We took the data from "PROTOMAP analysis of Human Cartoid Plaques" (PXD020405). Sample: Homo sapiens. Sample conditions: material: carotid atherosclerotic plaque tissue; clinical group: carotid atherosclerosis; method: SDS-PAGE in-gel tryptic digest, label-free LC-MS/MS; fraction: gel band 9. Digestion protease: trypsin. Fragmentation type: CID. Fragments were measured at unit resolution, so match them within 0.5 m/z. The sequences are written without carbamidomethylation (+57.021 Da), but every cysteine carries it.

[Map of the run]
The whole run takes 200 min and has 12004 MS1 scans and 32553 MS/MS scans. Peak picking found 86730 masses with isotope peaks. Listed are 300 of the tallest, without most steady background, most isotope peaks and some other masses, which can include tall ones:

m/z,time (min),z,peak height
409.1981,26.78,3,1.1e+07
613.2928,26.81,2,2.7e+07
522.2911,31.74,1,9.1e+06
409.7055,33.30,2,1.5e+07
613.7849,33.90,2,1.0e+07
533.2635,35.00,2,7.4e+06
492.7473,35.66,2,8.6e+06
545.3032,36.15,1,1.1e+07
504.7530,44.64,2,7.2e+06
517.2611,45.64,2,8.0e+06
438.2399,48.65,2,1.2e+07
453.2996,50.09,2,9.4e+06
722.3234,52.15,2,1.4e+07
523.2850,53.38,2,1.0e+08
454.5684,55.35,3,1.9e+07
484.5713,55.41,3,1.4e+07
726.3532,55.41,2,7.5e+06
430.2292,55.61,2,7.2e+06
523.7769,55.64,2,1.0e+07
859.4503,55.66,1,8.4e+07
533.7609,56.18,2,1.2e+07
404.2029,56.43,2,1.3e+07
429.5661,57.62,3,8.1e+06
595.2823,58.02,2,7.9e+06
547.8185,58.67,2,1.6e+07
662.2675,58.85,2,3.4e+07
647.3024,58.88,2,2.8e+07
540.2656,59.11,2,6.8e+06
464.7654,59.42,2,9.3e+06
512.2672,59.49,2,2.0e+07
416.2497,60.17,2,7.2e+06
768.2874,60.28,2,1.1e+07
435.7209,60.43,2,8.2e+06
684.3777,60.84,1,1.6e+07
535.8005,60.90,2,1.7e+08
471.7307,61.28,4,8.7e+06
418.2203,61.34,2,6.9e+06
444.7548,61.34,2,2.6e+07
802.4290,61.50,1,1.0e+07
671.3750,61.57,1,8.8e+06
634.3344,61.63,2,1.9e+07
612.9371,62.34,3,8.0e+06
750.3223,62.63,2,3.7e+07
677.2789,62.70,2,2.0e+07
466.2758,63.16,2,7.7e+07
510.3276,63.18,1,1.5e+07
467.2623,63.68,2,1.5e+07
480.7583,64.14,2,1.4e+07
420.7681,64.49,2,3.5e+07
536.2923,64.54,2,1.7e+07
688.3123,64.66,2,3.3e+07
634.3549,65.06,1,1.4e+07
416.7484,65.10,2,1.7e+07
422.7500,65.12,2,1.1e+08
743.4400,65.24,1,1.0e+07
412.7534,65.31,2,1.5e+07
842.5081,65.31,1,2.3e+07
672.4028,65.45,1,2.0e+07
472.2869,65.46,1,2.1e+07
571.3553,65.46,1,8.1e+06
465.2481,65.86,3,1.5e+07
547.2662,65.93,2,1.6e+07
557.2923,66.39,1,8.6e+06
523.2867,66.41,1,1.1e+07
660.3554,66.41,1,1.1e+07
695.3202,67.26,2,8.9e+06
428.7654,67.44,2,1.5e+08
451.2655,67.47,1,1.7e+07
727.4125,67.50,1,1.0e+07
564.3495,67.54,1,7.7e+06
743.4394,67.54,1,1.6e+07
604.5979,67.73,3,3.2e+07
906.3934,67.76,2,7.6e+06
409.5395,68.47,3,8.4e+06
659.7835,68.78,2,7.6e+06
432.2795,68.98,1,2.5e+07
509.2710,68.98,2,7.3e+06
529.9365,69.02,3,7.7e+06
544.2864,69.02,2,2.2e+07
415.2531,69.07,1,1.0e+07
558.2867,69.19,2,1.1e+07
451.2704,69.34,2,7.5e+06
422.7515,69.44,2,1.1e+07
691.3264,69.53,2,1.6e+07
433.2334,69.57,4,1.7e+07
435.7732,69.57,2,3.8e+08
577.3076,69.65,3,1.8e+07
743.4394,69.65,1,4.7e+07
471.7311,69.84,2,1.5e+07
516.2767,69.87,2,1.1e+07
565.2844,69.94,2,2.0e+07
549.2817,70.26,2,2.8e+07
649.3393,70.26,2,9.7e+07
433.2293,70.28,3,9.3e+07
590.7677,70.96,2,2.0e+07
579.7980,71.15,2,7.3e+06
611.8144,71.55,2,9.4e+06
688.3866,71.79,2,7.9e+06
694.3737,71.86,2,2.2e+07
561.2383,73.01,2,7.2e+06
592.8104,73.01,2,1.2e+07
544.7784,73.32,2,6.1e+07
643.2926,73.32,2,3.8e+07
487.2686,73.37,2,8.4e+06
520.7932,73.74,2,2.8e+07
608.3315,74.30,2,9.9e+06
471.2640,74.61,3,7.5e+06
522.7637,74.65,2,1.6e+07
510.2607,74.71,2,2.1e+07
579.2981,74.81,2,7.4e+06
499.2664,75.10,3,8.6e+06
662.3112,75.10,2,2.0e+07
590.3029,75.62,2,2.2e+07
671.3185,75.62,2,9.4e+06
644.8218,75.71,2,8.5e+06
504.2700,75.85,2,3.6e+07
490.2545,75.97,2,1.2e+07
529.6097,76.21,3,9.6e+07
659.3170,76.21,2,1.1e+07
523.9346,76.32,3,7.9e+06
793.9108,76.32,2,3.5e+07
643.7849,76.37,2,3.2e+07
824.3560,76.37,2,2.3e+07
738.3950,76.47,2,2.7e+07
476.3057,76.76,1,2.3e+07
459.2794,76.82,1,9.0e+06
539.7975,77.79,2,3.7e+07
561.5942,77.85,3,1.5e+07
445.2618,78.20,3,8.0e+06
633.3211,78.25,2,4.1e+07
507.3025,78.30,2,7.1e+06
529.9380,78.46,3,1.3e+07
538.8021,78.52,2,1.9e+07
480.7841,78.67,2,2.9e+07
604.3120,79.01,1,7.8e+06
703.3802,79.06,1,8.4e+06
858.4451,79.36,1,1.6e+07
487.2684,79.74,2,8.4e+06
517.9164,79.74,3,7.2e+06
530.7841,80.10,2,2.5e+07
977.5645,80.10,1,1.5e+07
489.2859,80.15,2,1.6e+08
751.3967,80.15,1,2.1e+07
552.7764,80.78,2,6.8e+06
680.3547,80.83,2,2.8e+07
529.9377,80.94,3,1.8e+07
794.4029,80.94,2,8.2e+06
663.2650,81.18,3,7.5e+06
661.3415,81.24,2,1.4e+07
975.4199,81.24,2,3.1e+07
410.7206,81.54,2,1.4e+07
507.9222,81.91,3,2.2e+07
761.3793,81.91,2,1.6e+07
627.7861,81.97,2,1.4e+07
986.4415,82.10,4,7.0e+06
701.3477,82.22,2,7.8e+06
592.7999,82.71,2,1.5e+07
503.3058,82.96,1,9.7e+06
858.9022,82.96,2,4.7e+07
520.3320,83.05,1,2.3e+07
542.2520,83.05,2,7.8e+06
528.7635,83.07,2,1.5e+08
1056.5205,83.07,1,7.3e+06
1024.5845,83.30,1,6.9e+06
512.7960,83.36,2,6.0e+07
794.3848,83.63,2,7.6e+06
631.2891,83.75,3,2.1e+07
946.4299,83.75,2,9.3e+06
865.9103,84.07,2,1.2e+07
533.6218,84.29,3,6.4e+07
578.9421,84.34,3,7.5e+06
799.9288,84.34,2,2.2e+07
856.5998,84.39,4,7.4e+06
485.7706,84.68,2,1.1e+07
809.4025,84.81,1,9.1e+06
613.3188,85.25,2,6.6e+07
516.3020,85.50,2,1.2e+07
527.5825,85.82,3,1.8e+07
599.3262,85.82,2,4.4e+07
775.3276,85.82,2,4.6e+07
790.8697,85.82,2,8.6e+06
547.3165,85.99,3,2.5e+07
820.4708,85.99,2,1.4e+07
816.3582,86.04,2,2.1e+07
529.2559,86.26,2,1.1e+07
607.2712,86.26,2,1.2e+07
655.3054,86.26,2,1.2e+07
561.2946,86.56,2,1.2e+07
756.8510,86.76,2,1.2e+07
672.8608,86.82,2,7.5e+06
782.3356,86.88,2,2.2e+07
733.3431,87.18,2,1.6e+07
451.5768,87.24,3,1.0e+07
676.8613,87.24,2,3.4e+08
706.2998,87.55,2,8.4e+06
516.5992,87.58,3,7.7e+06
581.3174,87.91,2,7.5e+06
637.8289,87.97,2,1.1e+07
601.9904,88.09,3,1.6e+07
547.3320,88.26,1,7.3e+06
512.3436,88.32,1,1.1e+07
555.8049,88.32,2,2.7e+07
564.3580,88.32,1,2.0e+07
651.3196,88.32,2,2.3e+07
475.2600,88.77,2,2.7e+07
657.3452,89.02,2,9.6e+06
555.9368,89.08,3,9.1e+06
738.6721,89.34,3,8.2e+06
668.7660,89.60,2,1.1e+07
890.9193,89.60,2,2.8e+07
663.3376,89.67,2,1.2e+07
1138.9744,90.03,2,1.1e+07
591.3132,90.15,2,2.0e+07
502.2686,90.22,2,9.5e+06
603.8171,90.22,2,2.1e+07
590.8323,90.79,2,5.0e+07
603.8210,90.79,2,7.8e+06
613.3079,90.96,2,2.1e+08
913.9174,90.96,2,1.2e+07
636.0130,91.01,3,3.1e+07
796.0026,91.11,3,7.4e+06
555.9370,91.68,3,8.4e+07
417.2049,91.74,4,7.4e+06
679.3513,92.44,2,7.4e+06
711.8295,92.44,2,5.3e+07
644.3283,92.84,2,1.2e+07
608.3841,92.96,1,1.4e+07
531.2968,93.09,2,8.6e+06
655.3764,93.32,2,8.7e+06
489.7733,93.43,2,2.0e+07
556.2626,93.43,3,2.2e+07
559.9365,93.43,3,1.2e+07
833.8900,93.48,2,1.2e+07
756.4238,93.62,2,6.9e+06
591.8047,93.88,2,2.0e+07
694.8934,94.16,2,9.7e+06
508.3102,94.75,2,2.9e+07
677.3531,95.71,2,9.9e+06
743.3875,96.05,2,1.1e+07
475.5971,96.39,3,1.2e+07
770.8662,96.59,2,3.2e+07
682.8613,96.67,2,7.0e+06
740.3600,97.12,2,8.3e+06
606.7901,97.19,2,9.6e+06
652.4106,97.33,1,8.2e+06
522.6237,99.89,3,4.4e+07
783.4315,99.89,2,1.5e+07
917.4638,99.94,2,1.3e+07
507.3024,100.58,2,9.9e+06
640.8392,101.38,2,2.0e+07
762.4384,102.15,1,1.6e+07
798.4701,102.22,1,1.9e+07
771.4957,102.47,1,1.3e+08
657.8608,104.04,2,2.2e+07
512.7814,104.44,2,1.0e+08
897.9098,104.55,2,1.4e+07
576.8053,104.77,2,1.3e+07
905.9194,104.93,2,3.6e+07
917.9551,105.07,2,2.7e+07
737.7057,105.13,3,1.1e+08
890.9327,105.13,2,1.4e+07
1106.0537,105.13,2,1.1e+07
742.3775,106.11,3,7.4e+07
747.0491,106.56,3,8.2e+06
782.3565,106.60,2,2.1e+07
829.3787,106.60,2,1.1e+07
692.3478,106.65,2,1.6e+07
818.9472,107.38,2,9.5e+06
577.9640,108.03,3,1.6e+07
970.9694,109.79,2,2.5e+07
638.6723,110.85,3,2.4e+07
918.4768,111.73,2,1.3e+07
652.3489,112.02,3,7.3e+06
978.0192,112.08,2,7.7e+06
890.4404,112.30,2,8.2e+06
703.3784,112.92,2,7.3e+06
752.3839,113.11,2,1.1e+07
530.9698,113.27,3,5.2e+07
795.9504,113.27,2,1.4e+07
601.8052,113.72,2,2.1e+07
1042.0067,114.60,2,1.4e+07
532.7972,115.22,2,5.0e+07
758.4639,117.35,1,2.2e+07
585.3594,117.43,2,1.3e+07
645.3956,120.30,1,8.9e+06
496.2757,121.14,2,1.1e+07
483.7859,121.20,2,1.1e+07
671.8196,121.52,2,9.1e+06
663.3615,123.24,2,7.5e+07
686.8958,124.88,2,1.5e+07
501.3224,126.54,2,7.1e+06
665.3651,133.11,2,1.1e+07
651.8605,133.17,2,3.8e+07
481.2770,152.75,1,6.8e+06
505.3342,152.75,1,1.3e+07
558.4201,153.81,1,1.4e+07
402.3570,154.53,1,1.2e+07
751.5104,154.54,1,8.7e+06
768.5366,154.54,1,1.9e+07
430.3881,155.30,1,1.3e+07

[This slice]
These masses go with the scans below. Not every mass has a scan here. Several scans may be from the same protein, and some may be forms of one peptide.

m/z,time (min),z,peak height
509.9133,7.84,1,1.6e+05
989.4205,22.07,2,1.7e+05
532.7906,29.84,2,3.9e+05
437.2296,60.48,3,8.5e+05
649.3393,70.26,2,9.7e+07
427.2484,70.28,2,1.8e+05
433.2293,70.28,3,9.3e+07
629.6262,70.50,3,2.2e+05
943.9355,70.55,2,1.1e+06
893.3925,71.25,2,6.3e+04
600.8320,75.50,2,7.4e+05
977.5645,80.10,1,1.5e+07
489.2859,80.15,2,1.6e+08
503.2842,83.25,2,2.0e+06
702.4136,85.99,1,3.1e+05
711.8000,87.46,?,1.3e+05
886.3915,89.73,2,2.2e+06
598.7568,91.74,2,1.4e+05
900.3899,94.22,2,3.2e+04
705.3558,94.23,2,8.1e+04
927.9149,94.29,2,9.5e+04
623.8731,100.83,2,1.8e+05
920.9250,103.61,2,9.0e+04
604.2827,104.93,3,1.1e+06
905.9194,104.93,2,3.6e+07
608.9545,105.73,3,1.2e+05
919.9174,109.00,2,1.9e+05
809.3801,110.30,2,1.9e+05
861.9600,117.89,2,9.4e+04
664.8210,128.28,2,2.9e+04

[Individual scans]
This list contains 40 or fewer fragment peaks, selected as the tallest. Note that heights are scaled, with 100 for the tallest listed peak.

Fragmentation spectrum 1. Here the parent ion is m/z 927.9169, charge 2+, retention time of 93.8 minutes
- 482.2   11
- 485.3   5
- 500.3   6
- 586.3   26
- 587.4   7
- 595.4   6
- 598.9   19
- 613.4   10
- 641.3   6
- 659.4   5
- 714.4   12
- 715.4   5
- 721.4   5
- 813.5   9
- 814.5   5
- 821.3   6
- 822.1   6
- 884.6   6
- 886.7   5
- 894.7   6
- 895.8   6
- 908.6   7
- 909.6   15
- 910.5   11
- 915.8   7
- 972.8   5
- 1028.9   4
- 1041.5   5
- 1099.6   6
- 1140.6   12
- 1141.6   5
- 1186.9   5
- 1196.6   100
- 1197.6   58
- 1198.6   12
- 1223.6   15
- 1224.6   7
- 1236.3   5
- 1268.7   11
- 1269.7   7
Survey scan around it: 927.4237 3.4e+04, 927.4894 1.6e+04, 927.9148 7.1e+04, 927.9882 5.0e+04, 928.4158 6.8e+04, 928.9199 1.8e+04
Likeliest peptide: [Formyl]-ISETSLPPDM[Oxidation]YECLR
How sure: long shot, 20%
Runners-up: IS[Formyl]ETSLPPDM[Oxidation]YECLR (long shot, 5%); ISETS[Formyl]LPPDM[Oxidation]YECLR (long shot, 5%); other (likely, 70%)
The fragments leave the site open.
Annotated peaks (best match): y8 = 1099.6, y9 = 1196.6, y9++ = 598.9, b6 = 659.4, b6-H2O = 641.3, y9 M+1 = 1197.6

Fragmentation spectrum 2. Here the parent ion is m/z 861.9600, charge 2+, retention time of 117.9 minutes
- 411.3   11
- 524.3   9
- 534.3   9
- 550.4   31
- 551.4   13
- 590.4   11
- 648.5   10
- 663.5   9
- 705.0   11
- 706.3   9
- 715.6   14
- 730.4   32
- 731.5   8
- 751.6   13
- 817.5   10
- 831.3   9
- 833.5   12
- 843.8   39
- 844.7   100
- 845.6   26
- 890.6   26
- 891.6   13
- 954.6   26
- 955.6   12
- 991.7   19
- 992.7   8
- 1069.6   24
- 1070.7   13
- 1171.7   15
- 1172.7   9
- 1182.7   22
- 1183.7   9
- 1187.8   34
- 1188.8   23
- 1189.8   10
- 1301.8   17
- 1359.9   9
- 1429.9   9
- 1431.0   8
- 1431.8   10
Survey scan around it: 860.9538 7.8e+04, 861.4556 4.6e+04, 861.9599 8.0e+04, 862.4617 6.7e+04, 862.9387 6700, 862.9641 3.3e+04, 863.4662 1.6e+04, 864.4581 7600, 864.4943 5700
Likeliest peptide: QWLILDHNLLENSK
How sure: near certain, 99%
Annotated peaks: y5 = 590.4, y7 = 817.5, y8 = 954.6, y9 = 1069.6, y10 = 1182.7, y11++ = 648.5, y12++ = 705.0, b3-NH3 = 411.3, b4-NH3 = 524.3, b6-H2O = 751.6, y8 M+1 = 955.6, y9 M+1 = 1070.7, y10 M+1 = 1183.7

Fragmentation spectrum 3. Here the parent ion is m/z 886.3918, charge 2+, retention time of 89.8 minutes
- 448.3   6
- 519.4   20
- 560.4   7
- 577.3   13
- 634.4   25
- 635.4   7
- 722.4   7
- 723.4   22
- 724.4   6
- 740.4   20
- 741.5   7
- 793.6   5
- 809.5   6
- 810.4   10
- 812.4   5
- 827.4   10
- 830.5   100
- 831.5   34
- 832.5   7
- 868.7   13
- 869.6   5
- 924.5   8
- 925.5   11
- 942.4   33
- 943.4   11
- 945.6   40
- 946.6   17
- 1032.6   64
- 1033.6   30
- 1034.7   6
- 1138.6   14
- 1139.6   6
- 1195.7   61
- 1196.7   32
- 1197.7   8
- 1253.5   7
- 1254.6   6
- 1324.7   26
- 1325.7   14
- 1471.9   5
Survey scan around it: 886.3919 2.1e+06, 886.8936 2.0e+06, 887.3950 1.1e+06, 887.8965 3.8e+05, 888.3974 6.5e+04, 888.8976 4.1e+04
Likeliest peptide: ADNFEYSDPVDGSISR
How sure: near certain, 99%
Annotated peaks: y5 = 519.4, y6 = 634.4, y8 = 830.5, y9 = 945.6, y10 = 1032.6, y11 = 1195.7, y12 = 1324.7, y13 = 1471.9, y14++ = 793.6, b4 = 448.3, b5 = 577.3, b6 = 740.4, b7 = 827.4, b8 = 942.4, b10 = 1138.6, b11 = 1253.5, y8-H2O = 812.4, b5-NH3 = 560.4, b6-H2O = 722.4, b6-NH3 = 723.4, b7-H2O = 809.5, b7-NH3 = 810.4, b8-H2O = 924.5, b8-NH3 = 925.5, y6 M+1 = 635.4, b6-NH3 M+1 = 724.4, b6 M+1 = 741.5, y8 M+1 = 831.5, b8 M+1 = 943.4, y9 M+1 = 946.6, y10 M+1 = 1033.6, b10 M+1 = 1139.6, y11 M+1 = 1196.7, b11 M+1 = 1254.6, y12 M+1 = 1325.7

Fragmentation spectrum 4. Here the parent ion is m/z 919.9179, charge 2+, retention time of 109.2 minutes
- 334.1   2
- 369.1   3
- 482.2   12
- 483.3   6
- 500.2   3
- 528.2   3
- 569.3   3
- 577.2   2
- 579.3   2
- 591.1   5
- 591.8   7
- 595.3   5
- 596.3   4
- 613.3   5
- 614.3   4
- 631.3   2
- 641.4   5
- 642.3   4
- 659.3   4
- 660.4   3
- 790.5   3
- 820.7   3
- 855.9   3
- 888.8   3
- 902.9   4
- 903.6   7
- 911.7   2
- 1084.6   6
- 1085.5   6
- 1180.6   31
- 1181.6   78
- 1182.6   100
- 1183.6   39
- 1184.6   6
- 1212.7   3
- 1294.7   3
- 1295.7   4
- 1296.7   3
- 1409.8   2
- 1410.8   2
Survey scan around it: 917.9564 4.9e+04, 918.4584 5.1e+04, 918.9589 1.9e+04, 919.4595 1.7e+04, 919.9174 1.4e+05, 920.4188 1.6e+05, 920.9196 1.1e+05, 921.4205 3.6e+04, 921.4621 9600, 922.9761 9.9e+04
Likeliest peptide: [Formyl]-ISETSLPPDMYECLR
How sure: long shot, 20%
Runners-up: IS[Formyl]ETSLPPDMYECLR (long shot, 5%); ISETS[Formyl]LPPDMYECLR (long shot, 5%); other (likely, 70%)
The fragments leave the site open.
Annotated peaks (best match): y4 = 577.2, y9 = 1180.6, b6 = 659.3, b5-H2O = 528.2, b6-H2O = 641.4, a6 = 631.3

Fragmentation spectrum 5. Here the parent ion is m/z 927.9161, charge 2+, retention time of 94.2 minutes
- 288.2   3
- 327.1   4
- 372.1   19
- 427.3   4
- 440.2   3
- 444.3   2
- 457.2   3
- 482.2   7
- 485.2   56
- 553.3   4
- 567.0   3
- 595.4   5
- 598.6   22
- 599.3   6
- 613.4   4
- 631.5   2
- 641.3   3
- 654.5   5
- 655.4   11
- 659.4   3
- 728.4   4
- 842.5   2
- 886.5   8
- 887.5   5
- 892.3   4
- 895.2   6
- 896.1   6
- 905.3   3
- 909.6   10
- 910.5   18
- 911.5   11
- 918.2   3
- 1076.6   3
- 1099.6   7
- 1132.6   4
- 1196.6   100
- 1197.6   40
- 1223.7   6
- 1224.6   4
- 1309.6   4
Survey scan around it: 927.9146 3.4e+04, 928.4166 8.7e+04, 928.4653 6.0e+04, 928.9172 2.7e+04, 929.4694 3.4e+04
Likeliest peptide: [Formyl]-ISETSLPPDM[Oxidation]YECLR
How sure: long shot, 20%
Runners-up: ISETS[Formyl]LPPDM[Oxidation]YECLR (long shot, 5%); IS[Formyl]ETSLPPDM[Oxidation]YECLR (long shot, 5%); other (likely, 70%)
The fragments leave the site open.
Annotated peaks (best match): y2 = 288.2, y8 = 1099.6, y9 = 1196.6, y9++ = 598.6, y10 = 1309.6, y10++ = 655.4, b6 = 659.4, b6-H2O = 641.3, a6 = 631.5, a7 = 728.4, y9 M+1 = 1197.6

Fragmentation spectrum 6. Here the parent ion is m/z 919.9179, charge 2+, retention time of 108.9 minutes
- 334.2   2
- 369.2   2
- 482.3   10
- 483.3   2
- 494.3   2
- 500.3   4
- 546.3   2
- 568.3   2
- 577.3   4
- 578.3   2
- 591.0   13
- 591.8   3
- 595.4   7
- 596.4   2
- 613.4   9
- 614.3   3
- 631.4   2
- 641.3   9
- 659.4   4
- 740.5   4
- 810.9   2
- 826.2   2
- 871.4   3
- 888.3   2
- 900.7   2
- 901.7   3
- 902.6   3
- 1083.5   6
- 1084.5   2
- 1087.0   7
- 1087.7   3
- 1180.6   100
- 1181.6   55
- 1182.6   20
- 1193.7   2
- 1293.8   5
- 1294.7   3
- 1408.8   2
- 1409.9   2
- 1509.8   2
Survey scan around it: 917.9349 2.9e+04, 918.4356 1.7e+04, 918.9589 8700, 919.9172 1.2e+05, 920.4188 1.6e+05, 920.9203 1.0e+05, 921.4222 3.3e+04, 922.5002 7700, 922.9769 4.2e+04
Likeliest peptide: ISETS[Formyl]LPPDMYECLR
How sure: likely, 65%
Runners-up: [Formyl]-ISETSLPPDMYECLR (long shot, 10%); ISET[Formyl]SLPPDMYECLR (long shot, 10%); other (long shot, 15%)
The fragments leave the site open.
Annotated peaks (best match): y4 = 577.3, y5 = 740.5, y6 = 871.4, y8 = 1083.5, y9 = 1180.6, y9++ = 591.0, y10 = 1293.8, b5 = 546.3, b6 = 659.4, b6-H2O = 641.3, a6 = 631.4, y4 M+1 = 578.3, y8 M+1 = 1084.5, y9 M+1 = 1181.6, y10 M+1 = 1294.7

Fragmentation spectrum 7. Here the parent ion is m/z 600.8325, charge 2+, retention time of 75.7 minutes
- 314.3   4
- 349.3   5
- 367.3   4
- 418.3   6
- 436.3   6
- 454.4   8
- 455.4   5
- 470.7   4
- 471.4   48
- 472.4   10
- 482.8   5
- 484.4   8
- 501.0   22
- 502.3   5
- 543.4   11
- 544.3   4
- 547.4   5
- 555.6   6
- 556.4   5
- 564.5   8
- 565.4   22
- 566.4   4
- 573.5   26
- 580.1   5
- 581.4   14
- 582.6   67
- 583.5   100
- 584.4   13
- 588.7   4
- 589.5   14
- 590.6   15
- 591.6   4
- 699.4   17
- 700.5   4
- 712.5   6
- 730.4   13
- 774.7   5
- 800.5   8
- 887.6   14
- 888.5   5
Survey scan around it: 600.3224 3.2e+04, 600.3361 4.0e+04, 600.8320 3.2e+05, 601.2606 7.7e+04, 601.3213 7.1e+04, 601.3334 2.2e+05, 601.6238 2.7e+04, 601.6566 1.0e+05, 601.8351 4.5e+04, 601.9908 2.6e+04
Likeliest peptide: SIISTVEPAQR
How sure: near certain, 99%
Annotated peaks: y4 = 471.4, y6 = 699.4, y7 = 800.5, y8 = 887.6, y9++ = 501.0, b3 = 314.3, b5 = 502.3, b7 = 730.4, b5-H2O = 484.4, b6-H2O = 583.5, b7-H2O = 712.5, y4 M+1 = 472.4, b6-H2O M+1 = 584.4, y6 M+1 = 700.5, y8 M+1 = 888.5

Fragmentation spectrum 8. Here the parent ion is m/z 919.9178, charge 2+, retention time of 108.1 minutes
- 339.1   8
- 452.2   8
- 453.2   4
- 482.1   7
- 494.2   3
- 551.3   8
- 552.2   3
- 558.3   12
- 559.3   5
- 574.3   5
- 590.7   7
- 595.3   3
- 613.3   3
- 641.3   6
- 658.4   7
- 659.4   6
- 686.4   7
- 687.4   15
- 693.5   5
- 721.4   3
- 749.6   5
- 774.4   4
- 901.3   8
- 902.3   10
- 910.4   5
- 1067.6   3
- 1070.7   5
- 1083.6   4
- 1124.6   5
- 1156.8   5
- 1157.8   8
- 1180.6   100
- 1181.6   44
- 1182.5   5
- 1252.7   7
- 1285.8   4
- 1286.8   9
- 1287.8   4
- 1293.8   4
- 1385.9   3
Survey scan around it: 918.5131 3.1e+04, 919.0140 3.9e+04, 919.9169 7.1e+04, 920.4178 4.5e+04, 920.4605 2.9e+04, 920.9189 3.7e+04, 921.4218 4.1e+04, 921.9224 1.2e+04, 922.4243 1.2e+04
Likeliest peptide: [Formyl]-ISETSLPPDMYECLR
How sure: long shot, 20%
Runners-up: IS[Formyl]ETSLPPDMYECLR (long shot, 5%); ISETS[Formyl]LPPDMYECLR (long shot, 5%); other (likely, 70%)
The fragments leave the site open.
Annotated peaks (best match): y8 = 1083.6, y9 = 1180.6, y9++ = 590.7, y10 = 1293.8, b6-H2O = 641.3, y9 M+1 = 1181.6

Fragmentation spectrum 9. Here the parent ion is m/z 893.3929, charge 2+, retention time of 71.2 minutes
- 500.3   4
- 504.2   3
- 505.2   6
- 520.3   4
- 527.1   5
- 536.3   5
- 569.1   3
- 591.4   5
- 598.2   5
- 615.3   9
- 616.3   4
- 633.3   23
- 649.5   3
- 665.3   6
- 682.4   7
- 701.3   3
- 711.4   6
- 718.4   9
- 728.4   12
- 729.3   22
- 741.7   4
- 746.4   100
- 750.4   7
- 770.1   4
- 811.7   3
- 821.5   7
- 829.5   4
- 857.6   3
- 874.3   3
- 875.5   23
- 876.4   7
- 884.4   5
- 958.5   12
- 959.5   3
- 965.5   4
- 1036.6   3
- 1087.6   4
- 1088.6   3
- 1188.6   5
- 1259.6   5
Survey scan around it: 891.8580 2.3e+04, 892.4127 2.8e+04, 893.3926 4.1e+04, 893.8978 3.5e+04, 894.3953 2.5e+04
Likeliest peptide: [Formyl]-LQQEATEHATESEER
How sure: very likely, 85%
Runners-up: other (long shot, 15%)
Annotated peaks: y4 = 520.3, y5 = 649.5, y6 = 750.4, y7 = 821.5, y8 = 958.5, y9 = 1087.6, y10 = 1188.6, y11 = 1259.6, b5 = 598.2, b8 = 965.5, b9 = 1036.6, b6-NH3 = 682.4, y8 M+1 = 959.5, y9 M+1 = 1088.6

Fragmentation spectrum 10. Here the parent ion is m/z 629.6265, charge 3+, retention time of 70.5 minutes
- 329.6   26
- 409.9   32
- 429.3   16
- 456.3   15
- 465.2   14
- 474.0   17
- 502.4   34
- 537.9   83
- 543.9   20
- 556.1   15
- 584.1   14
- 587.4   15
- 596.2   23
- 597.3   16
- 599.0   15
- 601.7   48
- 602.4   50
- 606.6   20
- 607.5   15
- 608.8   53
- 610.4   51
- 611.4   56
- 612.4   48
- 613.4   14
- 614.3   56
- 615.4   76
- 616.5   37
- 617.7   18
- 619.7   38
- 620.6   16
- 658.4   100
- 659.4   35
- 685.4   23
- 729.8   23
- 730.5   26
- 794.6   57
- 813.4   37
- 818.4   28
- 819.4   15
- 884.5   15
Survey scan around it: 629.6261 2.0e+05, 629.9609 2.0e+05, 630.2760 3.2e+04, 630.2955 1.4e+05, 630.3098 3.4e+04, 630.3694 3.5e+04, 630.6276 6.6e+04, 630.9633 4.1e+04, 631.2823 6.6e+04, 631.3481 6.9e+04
Likeliest peptide: GLEEGQAQAGQCPSLEGR
How sure: near certain, 99%
Annotated peaks: y6 = 658.4, y7 = 818.4, y7++ = 409.9, y8++ = 474.0, y9++ = 502.4, y10++ = 537.9, y11++ = 601.7, y14++ = 729.8, y15++ = 794.6, b4 = 429.3, b6 = 614.3, b7 = 685.4, b8 = 813.4, b9 = 884.5, b12++ = 615.4, y4-H2O = 456.3, b6-H2O = 596.2, y6 M+1 = 659.4, y7 M+1 = 819.4

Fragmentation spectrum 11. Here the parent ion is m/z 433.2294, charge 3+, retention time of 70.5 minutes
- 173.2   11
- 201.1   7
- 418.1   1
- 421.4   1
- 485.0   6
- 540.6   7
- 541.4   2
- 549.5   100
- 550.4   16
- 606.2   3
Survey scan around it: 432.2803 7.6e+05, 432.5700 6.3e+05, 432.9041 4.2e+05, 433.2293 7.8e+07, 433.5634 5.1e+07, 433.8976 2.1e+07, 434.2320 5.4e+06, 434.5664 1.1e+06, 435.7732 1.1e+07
Likeliest peptide: SLEDLQLTHNK
How sure: very likely, 90%
Annotated peaks: y8++ = 485.0, y9++ = 549.5, y10++ = 606.2, b2 = 201.1, a2 = 173.2

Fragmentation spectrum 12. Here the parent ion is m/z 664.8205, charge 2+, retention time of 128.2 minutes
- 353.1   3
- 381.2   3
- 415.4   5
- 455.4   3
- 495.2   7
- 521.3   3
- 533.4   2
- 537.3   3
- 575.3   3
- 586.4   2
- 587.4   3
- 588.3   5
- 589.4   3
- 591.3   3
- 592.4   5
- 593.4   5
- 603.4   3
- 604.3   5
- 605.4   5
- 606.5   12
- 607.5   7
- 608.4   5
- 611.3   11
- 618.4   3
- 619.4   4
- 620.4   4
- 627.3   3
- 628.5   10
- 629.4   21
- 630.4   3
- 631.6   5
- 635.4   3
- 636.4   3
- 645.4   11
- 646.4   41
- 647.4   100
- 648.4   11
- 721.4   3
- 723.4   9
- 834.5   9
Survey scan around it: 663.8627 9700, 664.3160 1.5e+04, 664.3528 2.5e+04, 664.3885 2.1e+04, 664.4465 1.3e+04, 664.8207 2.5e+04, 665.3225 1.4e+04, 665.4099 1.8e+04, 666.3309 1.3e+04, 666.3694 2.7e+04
Likeliest peptide: SLEYLDLSFNQ
How sure: long shot, 35%
Runners-up: other (likely, 65%)
Annotated peaks: y4 = 495.2, y6 = 723.4, b5 = 606.5, b6 = 721.4, b7 = 834.5, y5-NH3 = 591.3, b5-H2O = 588.3, b5-H2O M+1 = 589.4

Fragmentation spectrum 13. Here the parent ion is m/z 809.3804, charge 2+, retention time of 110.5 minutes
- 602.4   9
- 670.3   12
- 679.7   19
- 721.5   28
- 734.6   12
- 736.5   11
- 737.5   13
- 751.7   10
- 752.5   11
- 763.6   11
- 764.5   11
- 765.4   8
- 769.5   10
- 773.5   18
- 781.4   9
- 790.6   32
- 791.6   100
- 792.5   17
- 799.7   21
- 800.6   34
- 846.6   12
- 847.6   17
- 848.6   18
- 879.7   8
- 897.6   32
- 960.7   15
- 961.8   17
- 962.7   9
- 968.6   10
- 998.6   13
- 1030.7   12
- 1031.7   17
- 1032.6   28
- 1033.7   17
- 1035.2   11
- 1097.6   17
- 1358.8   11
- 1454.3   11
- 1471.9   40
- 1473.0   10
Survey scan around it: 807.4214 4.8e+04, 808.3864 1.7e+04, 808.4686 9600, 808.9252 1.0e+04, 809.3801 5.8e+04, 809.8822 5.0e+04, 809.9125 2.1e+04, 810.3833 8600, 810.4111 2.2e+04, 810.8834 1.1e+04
Likeliest peptide: VFQSSANYAENFIQ
How sure: near certain, 99%
Annotated peaks: y6 = 721.5, y8 = 998.6, b7 = 734.6, b8 = 897.6, b9 = 968.6, b10 = 1097.6, b12 = 1358.8, b13 = 1471.9, b6-H2O = 602.4, parent-H2O++ = 800.6, b13 M+1 = 1473.0

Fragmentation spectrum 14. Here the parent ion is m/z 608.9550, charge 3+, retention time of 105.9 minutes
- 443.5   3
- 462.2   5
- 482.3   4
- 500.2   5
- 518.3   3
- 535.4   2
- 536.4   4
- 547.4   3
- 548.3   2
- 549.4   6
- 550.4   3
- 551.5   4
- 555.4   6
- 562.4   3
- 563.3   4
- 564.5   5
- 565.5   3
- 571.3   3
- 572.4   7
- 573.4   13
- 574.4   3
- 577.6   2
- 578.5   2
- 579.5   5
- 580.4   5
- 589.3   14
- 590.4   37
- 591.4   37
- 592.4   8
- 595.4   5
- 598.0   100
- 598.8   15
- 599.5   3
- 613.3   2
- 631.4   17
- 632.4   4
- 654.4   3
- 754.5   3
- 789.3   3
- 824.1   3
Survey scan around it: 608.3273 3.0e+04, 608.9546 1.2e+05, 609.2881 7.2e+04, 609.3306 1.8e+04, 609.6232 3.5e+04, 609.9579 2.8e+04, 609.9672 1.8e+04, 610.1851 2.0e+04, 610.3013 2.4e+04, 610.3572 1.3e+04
Likeliest peptide: ISETSLPPDMYE[Methyl]CLR
How sure: toss-up, 50%
Runners-up: ISETSLPPDMYECLR[Methyl] (long shot, 35%)
The fragments leave the site open.
Annotated peaks (best match): y4 = 591.4, y5 = 754.5, y9++ = 598.0, b5 = 518.3, b6 = 631.4, y4-H2O = 573.4, y4 M+1 = 592.4, b6 M+1 = 632.4

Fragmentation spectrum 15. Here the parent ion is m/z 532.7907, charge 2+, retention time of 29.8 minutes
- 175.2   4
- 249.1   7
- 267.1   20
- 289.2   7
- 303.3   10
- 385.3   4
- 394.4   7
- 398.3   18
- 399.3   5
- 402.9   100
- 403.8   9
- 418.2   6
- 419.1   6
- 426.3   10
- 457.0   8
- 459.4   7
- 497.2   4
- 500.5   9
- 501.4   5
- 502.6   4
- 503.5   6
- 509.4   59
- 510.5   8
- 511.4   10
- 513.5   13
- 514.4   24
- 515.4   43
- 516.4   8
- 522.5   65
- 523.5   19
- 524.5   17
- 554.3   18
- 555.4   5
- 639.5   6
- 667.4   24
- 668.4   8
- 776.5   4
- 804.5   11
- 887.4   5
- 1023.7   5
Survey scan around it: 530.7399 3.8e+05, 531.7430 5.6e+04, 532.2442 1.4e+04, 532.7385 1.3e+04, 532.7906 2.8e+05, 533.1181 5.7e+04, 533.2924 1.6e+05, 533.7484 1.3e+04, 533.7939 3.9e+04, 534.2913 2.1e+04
Likeliest peptide: FIHLQHNR
How sure: near certain, 99%
Annotated peaks: y1 = 175.2, y2 = 289.2, y3 = 426.3, y4 = 554.3, y5 = 667.4, y6 = 804.5, y6++ = 402.9, y7++ = 459.4, b3 = 398.3, b4 = 511.4, b5 = 639.5, b6 = 776.5, b3 M+1 = 399.3, y4 M+1 = 555.4, y5 M+1 = 668.4

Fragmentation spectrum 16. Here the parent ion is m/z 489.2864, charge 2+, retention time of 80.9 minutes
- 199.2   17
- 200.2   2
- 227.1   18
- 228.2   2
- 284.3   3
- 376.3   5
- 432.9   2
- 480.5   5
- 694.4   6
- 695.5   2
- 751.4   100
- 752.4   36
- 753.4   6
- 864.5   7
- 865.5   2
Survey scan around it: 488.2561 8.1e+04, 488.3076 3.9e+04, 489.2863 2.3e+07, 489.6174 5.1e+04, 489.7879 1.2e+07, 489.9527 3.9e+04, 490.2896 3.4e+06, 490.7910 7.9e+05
Likeliest peptide: ILGPLSYSK
How sure: very likely, 90%
Annotated peaks: y6 = 694.4, y7 = 751.4, y7++ = 376.3, y8 = 864.5, y8++ = 432.9, b2 = 227.1, b3 = 284.3, a2 = 199.2, parent-H2O++ = 480.5, y6 M+1 = 695.5, y7 M+1 = 752.4, y8 M+1 = 865.5

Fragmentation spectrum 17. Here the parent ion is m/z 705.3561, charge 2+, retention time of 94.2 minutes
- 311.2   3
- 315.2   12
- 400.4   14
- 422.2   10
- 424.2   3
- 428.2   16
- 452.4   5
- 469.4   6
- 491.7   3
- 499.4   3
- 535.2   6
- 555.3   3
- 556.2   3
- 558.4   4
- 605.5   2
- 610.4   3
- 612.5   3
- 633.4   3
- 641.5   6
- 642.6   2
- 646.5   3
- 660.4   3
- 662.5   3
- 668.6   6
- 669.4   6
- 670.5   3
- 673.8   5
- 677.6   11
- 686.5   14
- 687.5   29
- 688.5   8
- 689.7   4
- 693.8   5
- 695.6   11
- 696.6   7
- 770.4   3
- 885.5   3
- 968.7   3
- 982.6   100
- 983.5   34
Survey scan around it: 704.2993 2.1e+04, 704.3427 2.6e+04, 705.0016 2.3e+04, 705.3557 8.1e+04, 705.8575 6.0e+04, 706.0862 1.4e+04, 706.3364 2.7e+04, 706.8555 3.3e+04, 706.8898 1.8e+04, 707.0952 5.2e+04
Likeliest peptide: ISNIPDEYFK[Formyl]R
How sure: very likely, 85%
Runners-up: other (long shot, 15%)
Annotated peaks: y4 = 641.5, y5 = 770.4, y6 = 885.5, y7 = 982.6, y9++ = 605.5, b3 = 315.2, b4 = 428.2, a4 = 400.4, y4 M+1 = 642.6, y7 M+1 = 983.5

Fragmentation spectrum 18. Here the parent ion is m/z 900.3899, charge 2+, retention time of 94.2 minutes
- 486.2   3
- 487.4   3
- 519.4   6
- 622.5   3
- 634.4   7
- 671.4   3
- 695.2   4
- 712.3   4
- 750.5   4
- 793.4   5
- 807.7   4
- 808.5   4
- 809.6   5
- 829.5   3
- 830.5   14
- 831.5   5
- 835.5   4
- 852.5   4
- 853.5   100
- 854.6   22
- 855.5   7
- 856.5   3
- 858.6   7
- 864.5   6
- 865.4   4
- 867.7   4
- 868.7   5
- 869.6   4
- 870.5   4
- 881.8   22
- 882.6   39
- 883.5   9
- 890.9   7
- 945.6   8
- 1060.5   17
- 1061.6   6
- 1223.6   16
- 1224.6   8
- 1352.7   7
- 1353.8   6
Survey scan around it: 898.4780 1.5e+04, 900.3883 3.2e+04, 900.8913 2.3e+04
Compared with scan 3, the neutral mass is about 28.00 Da heavier. Recurring here: that scan's y5, y6, y8 and y9. Shifted by that mass: that scan's y10 to 1060.5, y11 to 1223.6, y12 to 1352.7.
Likeliest peptide: ADNFEYS[Formyl]DPVDGSISR
How sure: very likely, 90%
Annotated peaks: y5 = 519.4, y6 = 634.4, y8 = 830.5, y9 = 945.6, y10 = 1060.5, y11 = 1223.6, y12 = 1352.7, y13++ = 750.5, y8 M+1 = 831.5, y10 M+1 = 1061.6, y11 M+1 = 1224.6, y12 M+1 = 1353.8

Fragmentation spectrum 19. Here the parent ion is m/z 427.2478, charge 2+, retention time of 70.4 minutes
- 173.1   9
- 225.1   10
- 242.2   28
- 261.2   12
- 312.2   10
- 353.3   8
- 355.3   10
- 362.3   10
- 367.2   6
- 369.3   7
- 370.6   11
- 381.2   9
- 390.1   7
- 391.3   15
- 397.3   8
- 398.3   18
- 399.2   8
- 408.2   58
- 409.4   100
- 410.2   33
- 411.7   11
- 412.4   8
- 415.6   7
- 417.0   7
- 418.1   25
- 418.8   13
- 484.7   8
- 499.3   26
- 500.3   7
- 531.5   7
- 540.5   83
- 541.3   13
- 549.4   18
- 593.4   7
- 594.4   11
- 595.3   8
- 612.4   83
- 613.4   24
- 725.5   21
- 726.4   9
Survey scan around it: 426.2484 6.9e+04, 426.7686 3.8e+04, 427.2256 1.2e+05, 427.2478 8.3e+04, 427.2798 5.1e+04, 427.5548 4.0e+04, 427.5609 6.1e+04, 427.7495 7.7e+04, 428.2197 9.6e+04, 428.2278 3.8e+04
Likeliest peptide: LQLTHNK
How sure: near certain, 99%
Annotated peaks: y2 = 261.2, y3 = 398.3, y4 = 499.3, y5 = 612.4, b2 = 242.2, b3 = 355.3, b5 = 593.4, y3-NH3 = 381.2, y5-H2O = 594.4, b2-NH3 = 225.1, y4 M+1 = 500.3, y5 M+1 = 613.4

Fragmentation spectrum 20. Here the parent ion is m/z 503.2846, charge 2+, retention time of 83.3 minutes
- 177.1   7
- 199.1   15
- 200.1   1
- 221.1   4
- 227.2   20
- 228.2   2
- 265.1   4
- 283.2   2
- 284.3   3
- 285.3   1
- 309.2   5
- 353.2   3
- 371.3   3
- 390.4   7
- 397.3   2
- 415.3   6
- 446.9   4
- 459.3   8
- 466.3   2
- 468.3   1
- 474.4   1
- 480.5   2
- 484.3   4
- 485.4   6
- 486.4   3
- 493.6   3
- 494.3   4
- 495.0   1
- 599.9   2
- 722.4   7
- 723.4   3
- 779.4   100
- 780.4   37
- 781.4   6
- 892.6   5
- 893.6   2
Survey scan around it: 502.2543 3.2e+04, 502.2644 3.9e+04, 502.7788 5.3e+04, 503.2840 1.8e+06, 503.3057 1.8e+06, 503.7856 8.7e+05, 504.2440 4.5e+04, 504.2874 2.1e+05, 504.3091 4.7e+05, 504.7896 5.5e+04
Compared with scan 16, the neutral mass is about 28.00 Da heavier. Shared peaks include that scan's b2 and b3. Shifted by that mass, divided by the ion's charge: that scan's y6 to 722.4, y7 to 779.4, y7++ to 390.4, y8 to 892.6, y8++ to 446.9.
Likeliest peptide: ILGPLS[Formyl]YSK
How sure: likely, 70%
Runners-up: ILGPLSYS[Formyl]K (long shot, 10%); other (long shot, 20%)
The fragments leave the site open.
Annotated peaks (best match): y3 = 397.3, y6 = 722.4, y7 = 779.4, y7++ = 390.4, y8 = 892.6, y8++ = 446.9, b2 = 227.2, b3 = 284.3, a2 = 199.1, y6 M+1 = 723.4, y7 M+1 = 780.4, y8 M+1 = 893.6

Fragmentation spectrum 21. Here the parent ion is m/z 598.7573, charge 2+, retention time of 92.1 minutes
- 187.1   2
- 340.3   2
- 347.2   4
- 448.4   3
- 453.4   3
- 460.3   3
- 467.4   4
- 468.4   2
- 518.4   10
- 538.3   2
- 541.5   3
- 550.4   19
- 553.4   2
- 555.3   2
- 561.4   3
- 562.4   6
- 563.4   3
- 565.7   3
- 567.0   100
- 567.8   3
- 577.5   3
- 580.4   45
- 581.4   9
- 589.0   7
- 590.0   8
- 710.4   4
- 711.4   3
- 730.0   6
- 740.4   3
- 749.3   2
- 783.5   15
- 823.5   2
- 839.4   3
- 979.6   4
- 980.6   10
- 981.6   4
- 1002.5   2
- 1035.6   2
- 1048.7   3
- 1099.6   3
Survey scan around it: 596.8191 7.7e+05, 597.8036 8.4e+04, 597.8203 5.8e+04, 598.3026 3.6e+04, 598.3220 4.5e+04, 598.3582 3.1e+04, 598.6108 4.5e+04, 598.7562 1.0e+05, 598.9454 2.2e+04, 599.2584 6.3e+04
Likeliest peptide: PPDM[Oxidation]YECLR
How sure: likely, 75%
Runners-up: other (long shot, 25%)
Annotated peaks: y3 = 448.4, y4 = 577.5, y5 = 740.4, y7 = 1002.5, y8 = 1099.6, y8++ = 550.4, b6 = 749.3, parent-H2O++ = 590.0

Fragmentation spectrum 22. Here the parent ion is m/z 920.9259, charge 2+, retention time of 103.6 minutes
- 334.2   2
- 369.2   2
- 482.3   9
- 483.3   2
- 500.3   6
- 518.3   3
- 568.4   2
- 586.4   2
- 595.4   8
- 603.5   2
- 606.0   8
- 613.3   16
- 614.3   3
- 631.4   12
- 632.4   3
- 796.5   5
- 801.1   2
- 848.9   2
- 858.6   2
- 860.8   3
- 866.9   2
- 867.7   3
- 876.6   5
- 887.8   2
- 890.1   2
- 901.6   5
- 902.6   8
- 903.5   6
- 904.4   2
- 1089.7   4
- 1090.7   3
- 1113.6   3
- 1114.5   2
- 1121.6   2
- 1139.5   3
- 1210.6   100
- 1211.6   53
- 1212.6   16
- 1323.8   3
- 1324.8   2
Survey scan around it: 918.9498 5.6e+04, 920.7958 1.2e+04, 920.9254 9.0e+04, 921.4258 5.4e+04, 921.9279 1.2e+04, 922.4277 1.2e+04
Likeliest peptide: none found

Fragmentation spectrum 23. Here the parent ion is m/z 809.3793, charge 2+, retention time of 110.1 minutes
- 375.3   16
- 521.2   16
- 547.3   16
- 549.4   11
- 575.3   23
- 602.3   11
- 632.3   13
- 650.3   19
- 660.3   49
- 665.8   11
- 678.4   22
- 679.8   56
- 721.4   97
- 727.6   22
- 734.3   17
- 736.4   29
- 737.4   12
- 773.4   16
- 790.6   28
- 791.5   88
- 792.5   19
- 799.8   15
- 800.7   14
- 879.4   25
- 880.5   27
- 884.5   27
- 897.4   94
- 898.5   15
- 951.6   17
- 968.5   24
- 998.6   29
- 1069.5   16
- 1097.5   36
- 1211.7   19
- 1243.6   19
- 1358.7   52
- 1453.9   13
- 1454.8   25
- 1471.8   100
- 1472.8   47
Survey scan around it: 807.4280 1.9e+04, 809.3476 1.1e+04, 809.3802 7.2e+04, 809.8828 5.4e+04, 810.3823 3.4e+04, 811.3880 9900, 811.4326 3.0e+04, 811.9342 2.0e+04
The same precursor as scan 13 and at about the same time. The peaks in common include that scan's b7, b8, b9, b10, b12, b13, y6 and y8.
Likeliest peptide: VFQSSANYAENFIQ
How sure: near certain, 99%
Annotated peaks: y4 = 521.2, y5 = 650.3, y6 = 721.4, y7 = 884.5, y8 = 998.6, y9 = 1069.5, y11 = 1243.6, b3 = 375.3, b5 = 549.4, b7 = 734.3, b8 = 897.4, b9 = 968.5, b10 = 1097.5, b11 = 1211.7, b12 = 1358.7, b13 = 1471.8, y5-H2O = 632.3, b6-H2O = 602.3, b8-H2O = 879.4, b13-NH3 = 1454.8, b8 M+1 = 898.5, b13 M+1 = 1472.8

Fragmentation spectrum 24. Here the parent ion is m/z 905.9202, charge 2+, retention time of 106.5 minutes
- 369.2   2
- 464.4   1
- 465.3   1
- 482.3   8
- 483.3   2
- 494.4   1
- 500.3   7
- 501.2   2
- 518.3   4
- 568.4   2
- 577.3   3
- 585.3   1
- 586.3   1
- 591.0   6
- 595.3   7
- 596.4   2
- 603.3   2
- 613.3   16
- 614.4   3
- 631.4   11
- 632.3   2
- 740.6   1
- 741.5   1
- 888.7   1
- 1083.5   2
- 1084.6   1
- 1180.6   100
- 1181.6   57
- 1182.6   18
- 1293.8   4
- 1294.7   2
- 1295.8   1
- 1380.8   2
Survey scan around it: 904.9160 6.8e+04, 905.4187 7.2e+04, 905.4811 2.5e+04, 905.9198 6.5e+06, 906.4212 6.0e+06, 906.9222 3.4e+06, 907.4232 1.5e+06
Likeliest peptide: ISETSLPPDMYECLR
How sure: near certain, 99%
Annotated peaks: y4 = 577.3, y8 = 1083.5, y9 = 1180.6, y9++ = 591.0, y10 = 1293.8, b5 = 518.3, b6 = 631.4, b5-H2O = 500.3, b6-H2O = 613.3, b5-H2O M+1 = 501.2, b6-H2O M+1 = 614.4, b6 M+1 = 632.3, y8 M+1 = 1084.6, y9 M+1 = 1181.6, y10 M+1 = 1294.7

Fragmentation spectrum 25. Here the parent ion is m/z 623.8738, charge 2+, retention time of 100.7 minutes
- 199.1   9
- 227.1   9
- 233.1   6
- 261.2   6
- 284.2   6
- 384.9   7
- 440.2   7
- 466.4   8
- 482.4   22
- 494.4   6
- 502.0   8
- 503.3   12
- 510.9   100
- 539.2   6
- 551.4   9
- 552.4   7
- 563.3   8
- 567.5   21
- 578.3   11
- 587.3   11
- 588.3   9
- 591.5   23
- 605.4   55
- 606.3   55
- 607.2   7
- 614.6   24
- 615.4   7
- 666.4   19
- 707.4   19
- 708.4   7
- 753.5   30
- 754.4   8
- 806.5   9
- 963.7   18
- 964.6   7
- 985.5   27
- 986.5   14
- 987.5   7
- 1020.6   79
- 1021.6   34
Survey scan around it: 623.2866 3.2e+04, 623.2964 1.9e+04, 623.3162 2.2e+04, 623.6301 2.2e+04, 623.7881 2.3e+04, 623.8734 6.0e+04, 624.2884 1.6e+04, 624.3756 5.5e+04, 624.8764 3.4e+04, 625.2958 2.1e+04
Against scan 16, this peptide measures about 269.17 Da heavier. Recurring here: scan 16's b2 and b3. Shifted by that mass, divided by the ion's charge: scan 16's y6 to 963.7 (y8 here), y7 to 1020.6 (y9 here), y7++ to 510.9 (y9++ here), y8++ to 567.5 (y10++ here).
Likeliest peptide: ILGPLSYS[Formyl]KIK
How sure: likely, 75%
Runners-up: ILGPLSYSK[Formyl]IK (long shot, 10%)
The fragments leave the site open.
Annotated peaks (best match): y4 = 503.3, y5 = 666.4, y6 = 753.5, y8 = 963.7, y8++ = 482.4, y9 = 1020.6, y9++ = 510.9, y10++ = 567.5, b2 = 227.1, b3 = 284.2, b5 = 494.4, b9 = 987.5, y9-H2O++ = 502.0, b6-H2O = 563.3, a2 = 199.1, a5 = 466.4, y6 M+1 = 754.4, y8 M+1 = 964.6, y9 M+1 = 1021.6

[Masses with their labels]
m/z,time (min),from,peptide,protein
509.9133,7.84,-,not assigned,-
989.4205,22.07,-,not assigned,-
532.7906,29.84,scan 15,FIHLQHNR,LUM
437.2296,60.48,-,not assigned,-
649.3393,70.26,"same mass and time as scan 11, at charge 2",SLEDLQLTHNK,LUM
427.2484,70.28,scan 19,LQLTHNK,LUM
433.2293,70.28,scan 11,SLEDLQLTHNK,LUM
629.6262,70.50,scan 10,GLEEGQAQAGQCPSLEGR,EMILIN1
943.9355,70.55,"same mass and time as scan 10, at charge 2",GLEEGQAQAGQCPSLEGR,EMILIN1
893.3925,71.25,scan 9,[Formyl]-LQQEATEHATESEER,EMILIN1
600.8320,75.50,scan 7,SIISTVEPAQR,PGM1
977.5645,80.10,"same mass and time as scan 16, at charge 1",ILGPLSYSK,LUM
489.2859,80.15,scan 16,ILGPLSYSK,LUM
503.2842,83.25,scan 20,ILGPLS[Formyl]YSK (uncertain),"LUM, if the peptide is right"
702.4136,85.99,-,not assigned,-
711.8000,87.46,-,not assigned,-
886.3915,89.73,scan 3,ADNFEYSDPVDGSISR,PGM1
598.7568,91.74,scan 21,PPDM[Oxidation]YECLR (uncertain),"LUM, if the peptide is right"
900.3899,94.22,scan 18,ADNFEYS[Formyl]DPVDGSISR,PGM1
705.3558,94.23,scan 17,ISNIPDEYFK[Formyl]R,LUM
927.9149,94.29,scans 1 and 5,[Formyl]-ISETSLPPDM[Oxidation]YECLR (only a guess),"LUM, if the peptide is right"
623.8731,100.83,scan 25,ILGPLSYS[Formyl]KIK (site uncertain),LUM
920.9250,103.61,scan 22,not assigned,-
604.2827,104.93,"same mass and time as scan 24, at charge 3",ISETSLPPDMYECLR,LUM
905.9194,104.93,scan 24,ISETSLPPDMYECLR,LUM
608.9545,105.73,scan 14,ISETSLPPDMYE[Methyl]CLR (site uncertain),LUM
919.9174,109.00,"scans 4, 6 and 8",ISETS[Formyl]LPPDMYECLR (site uncertain),LUM
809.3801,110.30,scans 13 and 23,VFQSSANYAENFIQ,PGM1
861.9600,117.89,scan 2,QWLILDHNLLENSK,LUM
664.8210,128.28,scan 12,SLEYLDLSFNQ (only a guess),"LUM, if the peptide is right"

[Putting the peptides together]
- Scans 2, 6, 11, 14, 15, 16, 17, 19, 24 and 25: 8 peptides of Lumican (LUM, P51884). These scans cover residues 93-106, 138-148, 163-170, 217-227, 297-307 and 316-330 of its 338 residues. Scans 1, 4, 5, 8, 12, 20 and 21 may belong here too.
- Scans 3, 7, 13, 18 and 23: 3 peptides of Phosphoglucomutase-1 (PGM1, P36871). These scans cover residues 28-52 and 471-486 of its 562 residues.
- Scans 9 and 10: 2 peptides of EMILIN-1 (EMILIN1, Q9Y6C2). These scans cover residues 692-706 and 709-726 of its 1016 residues.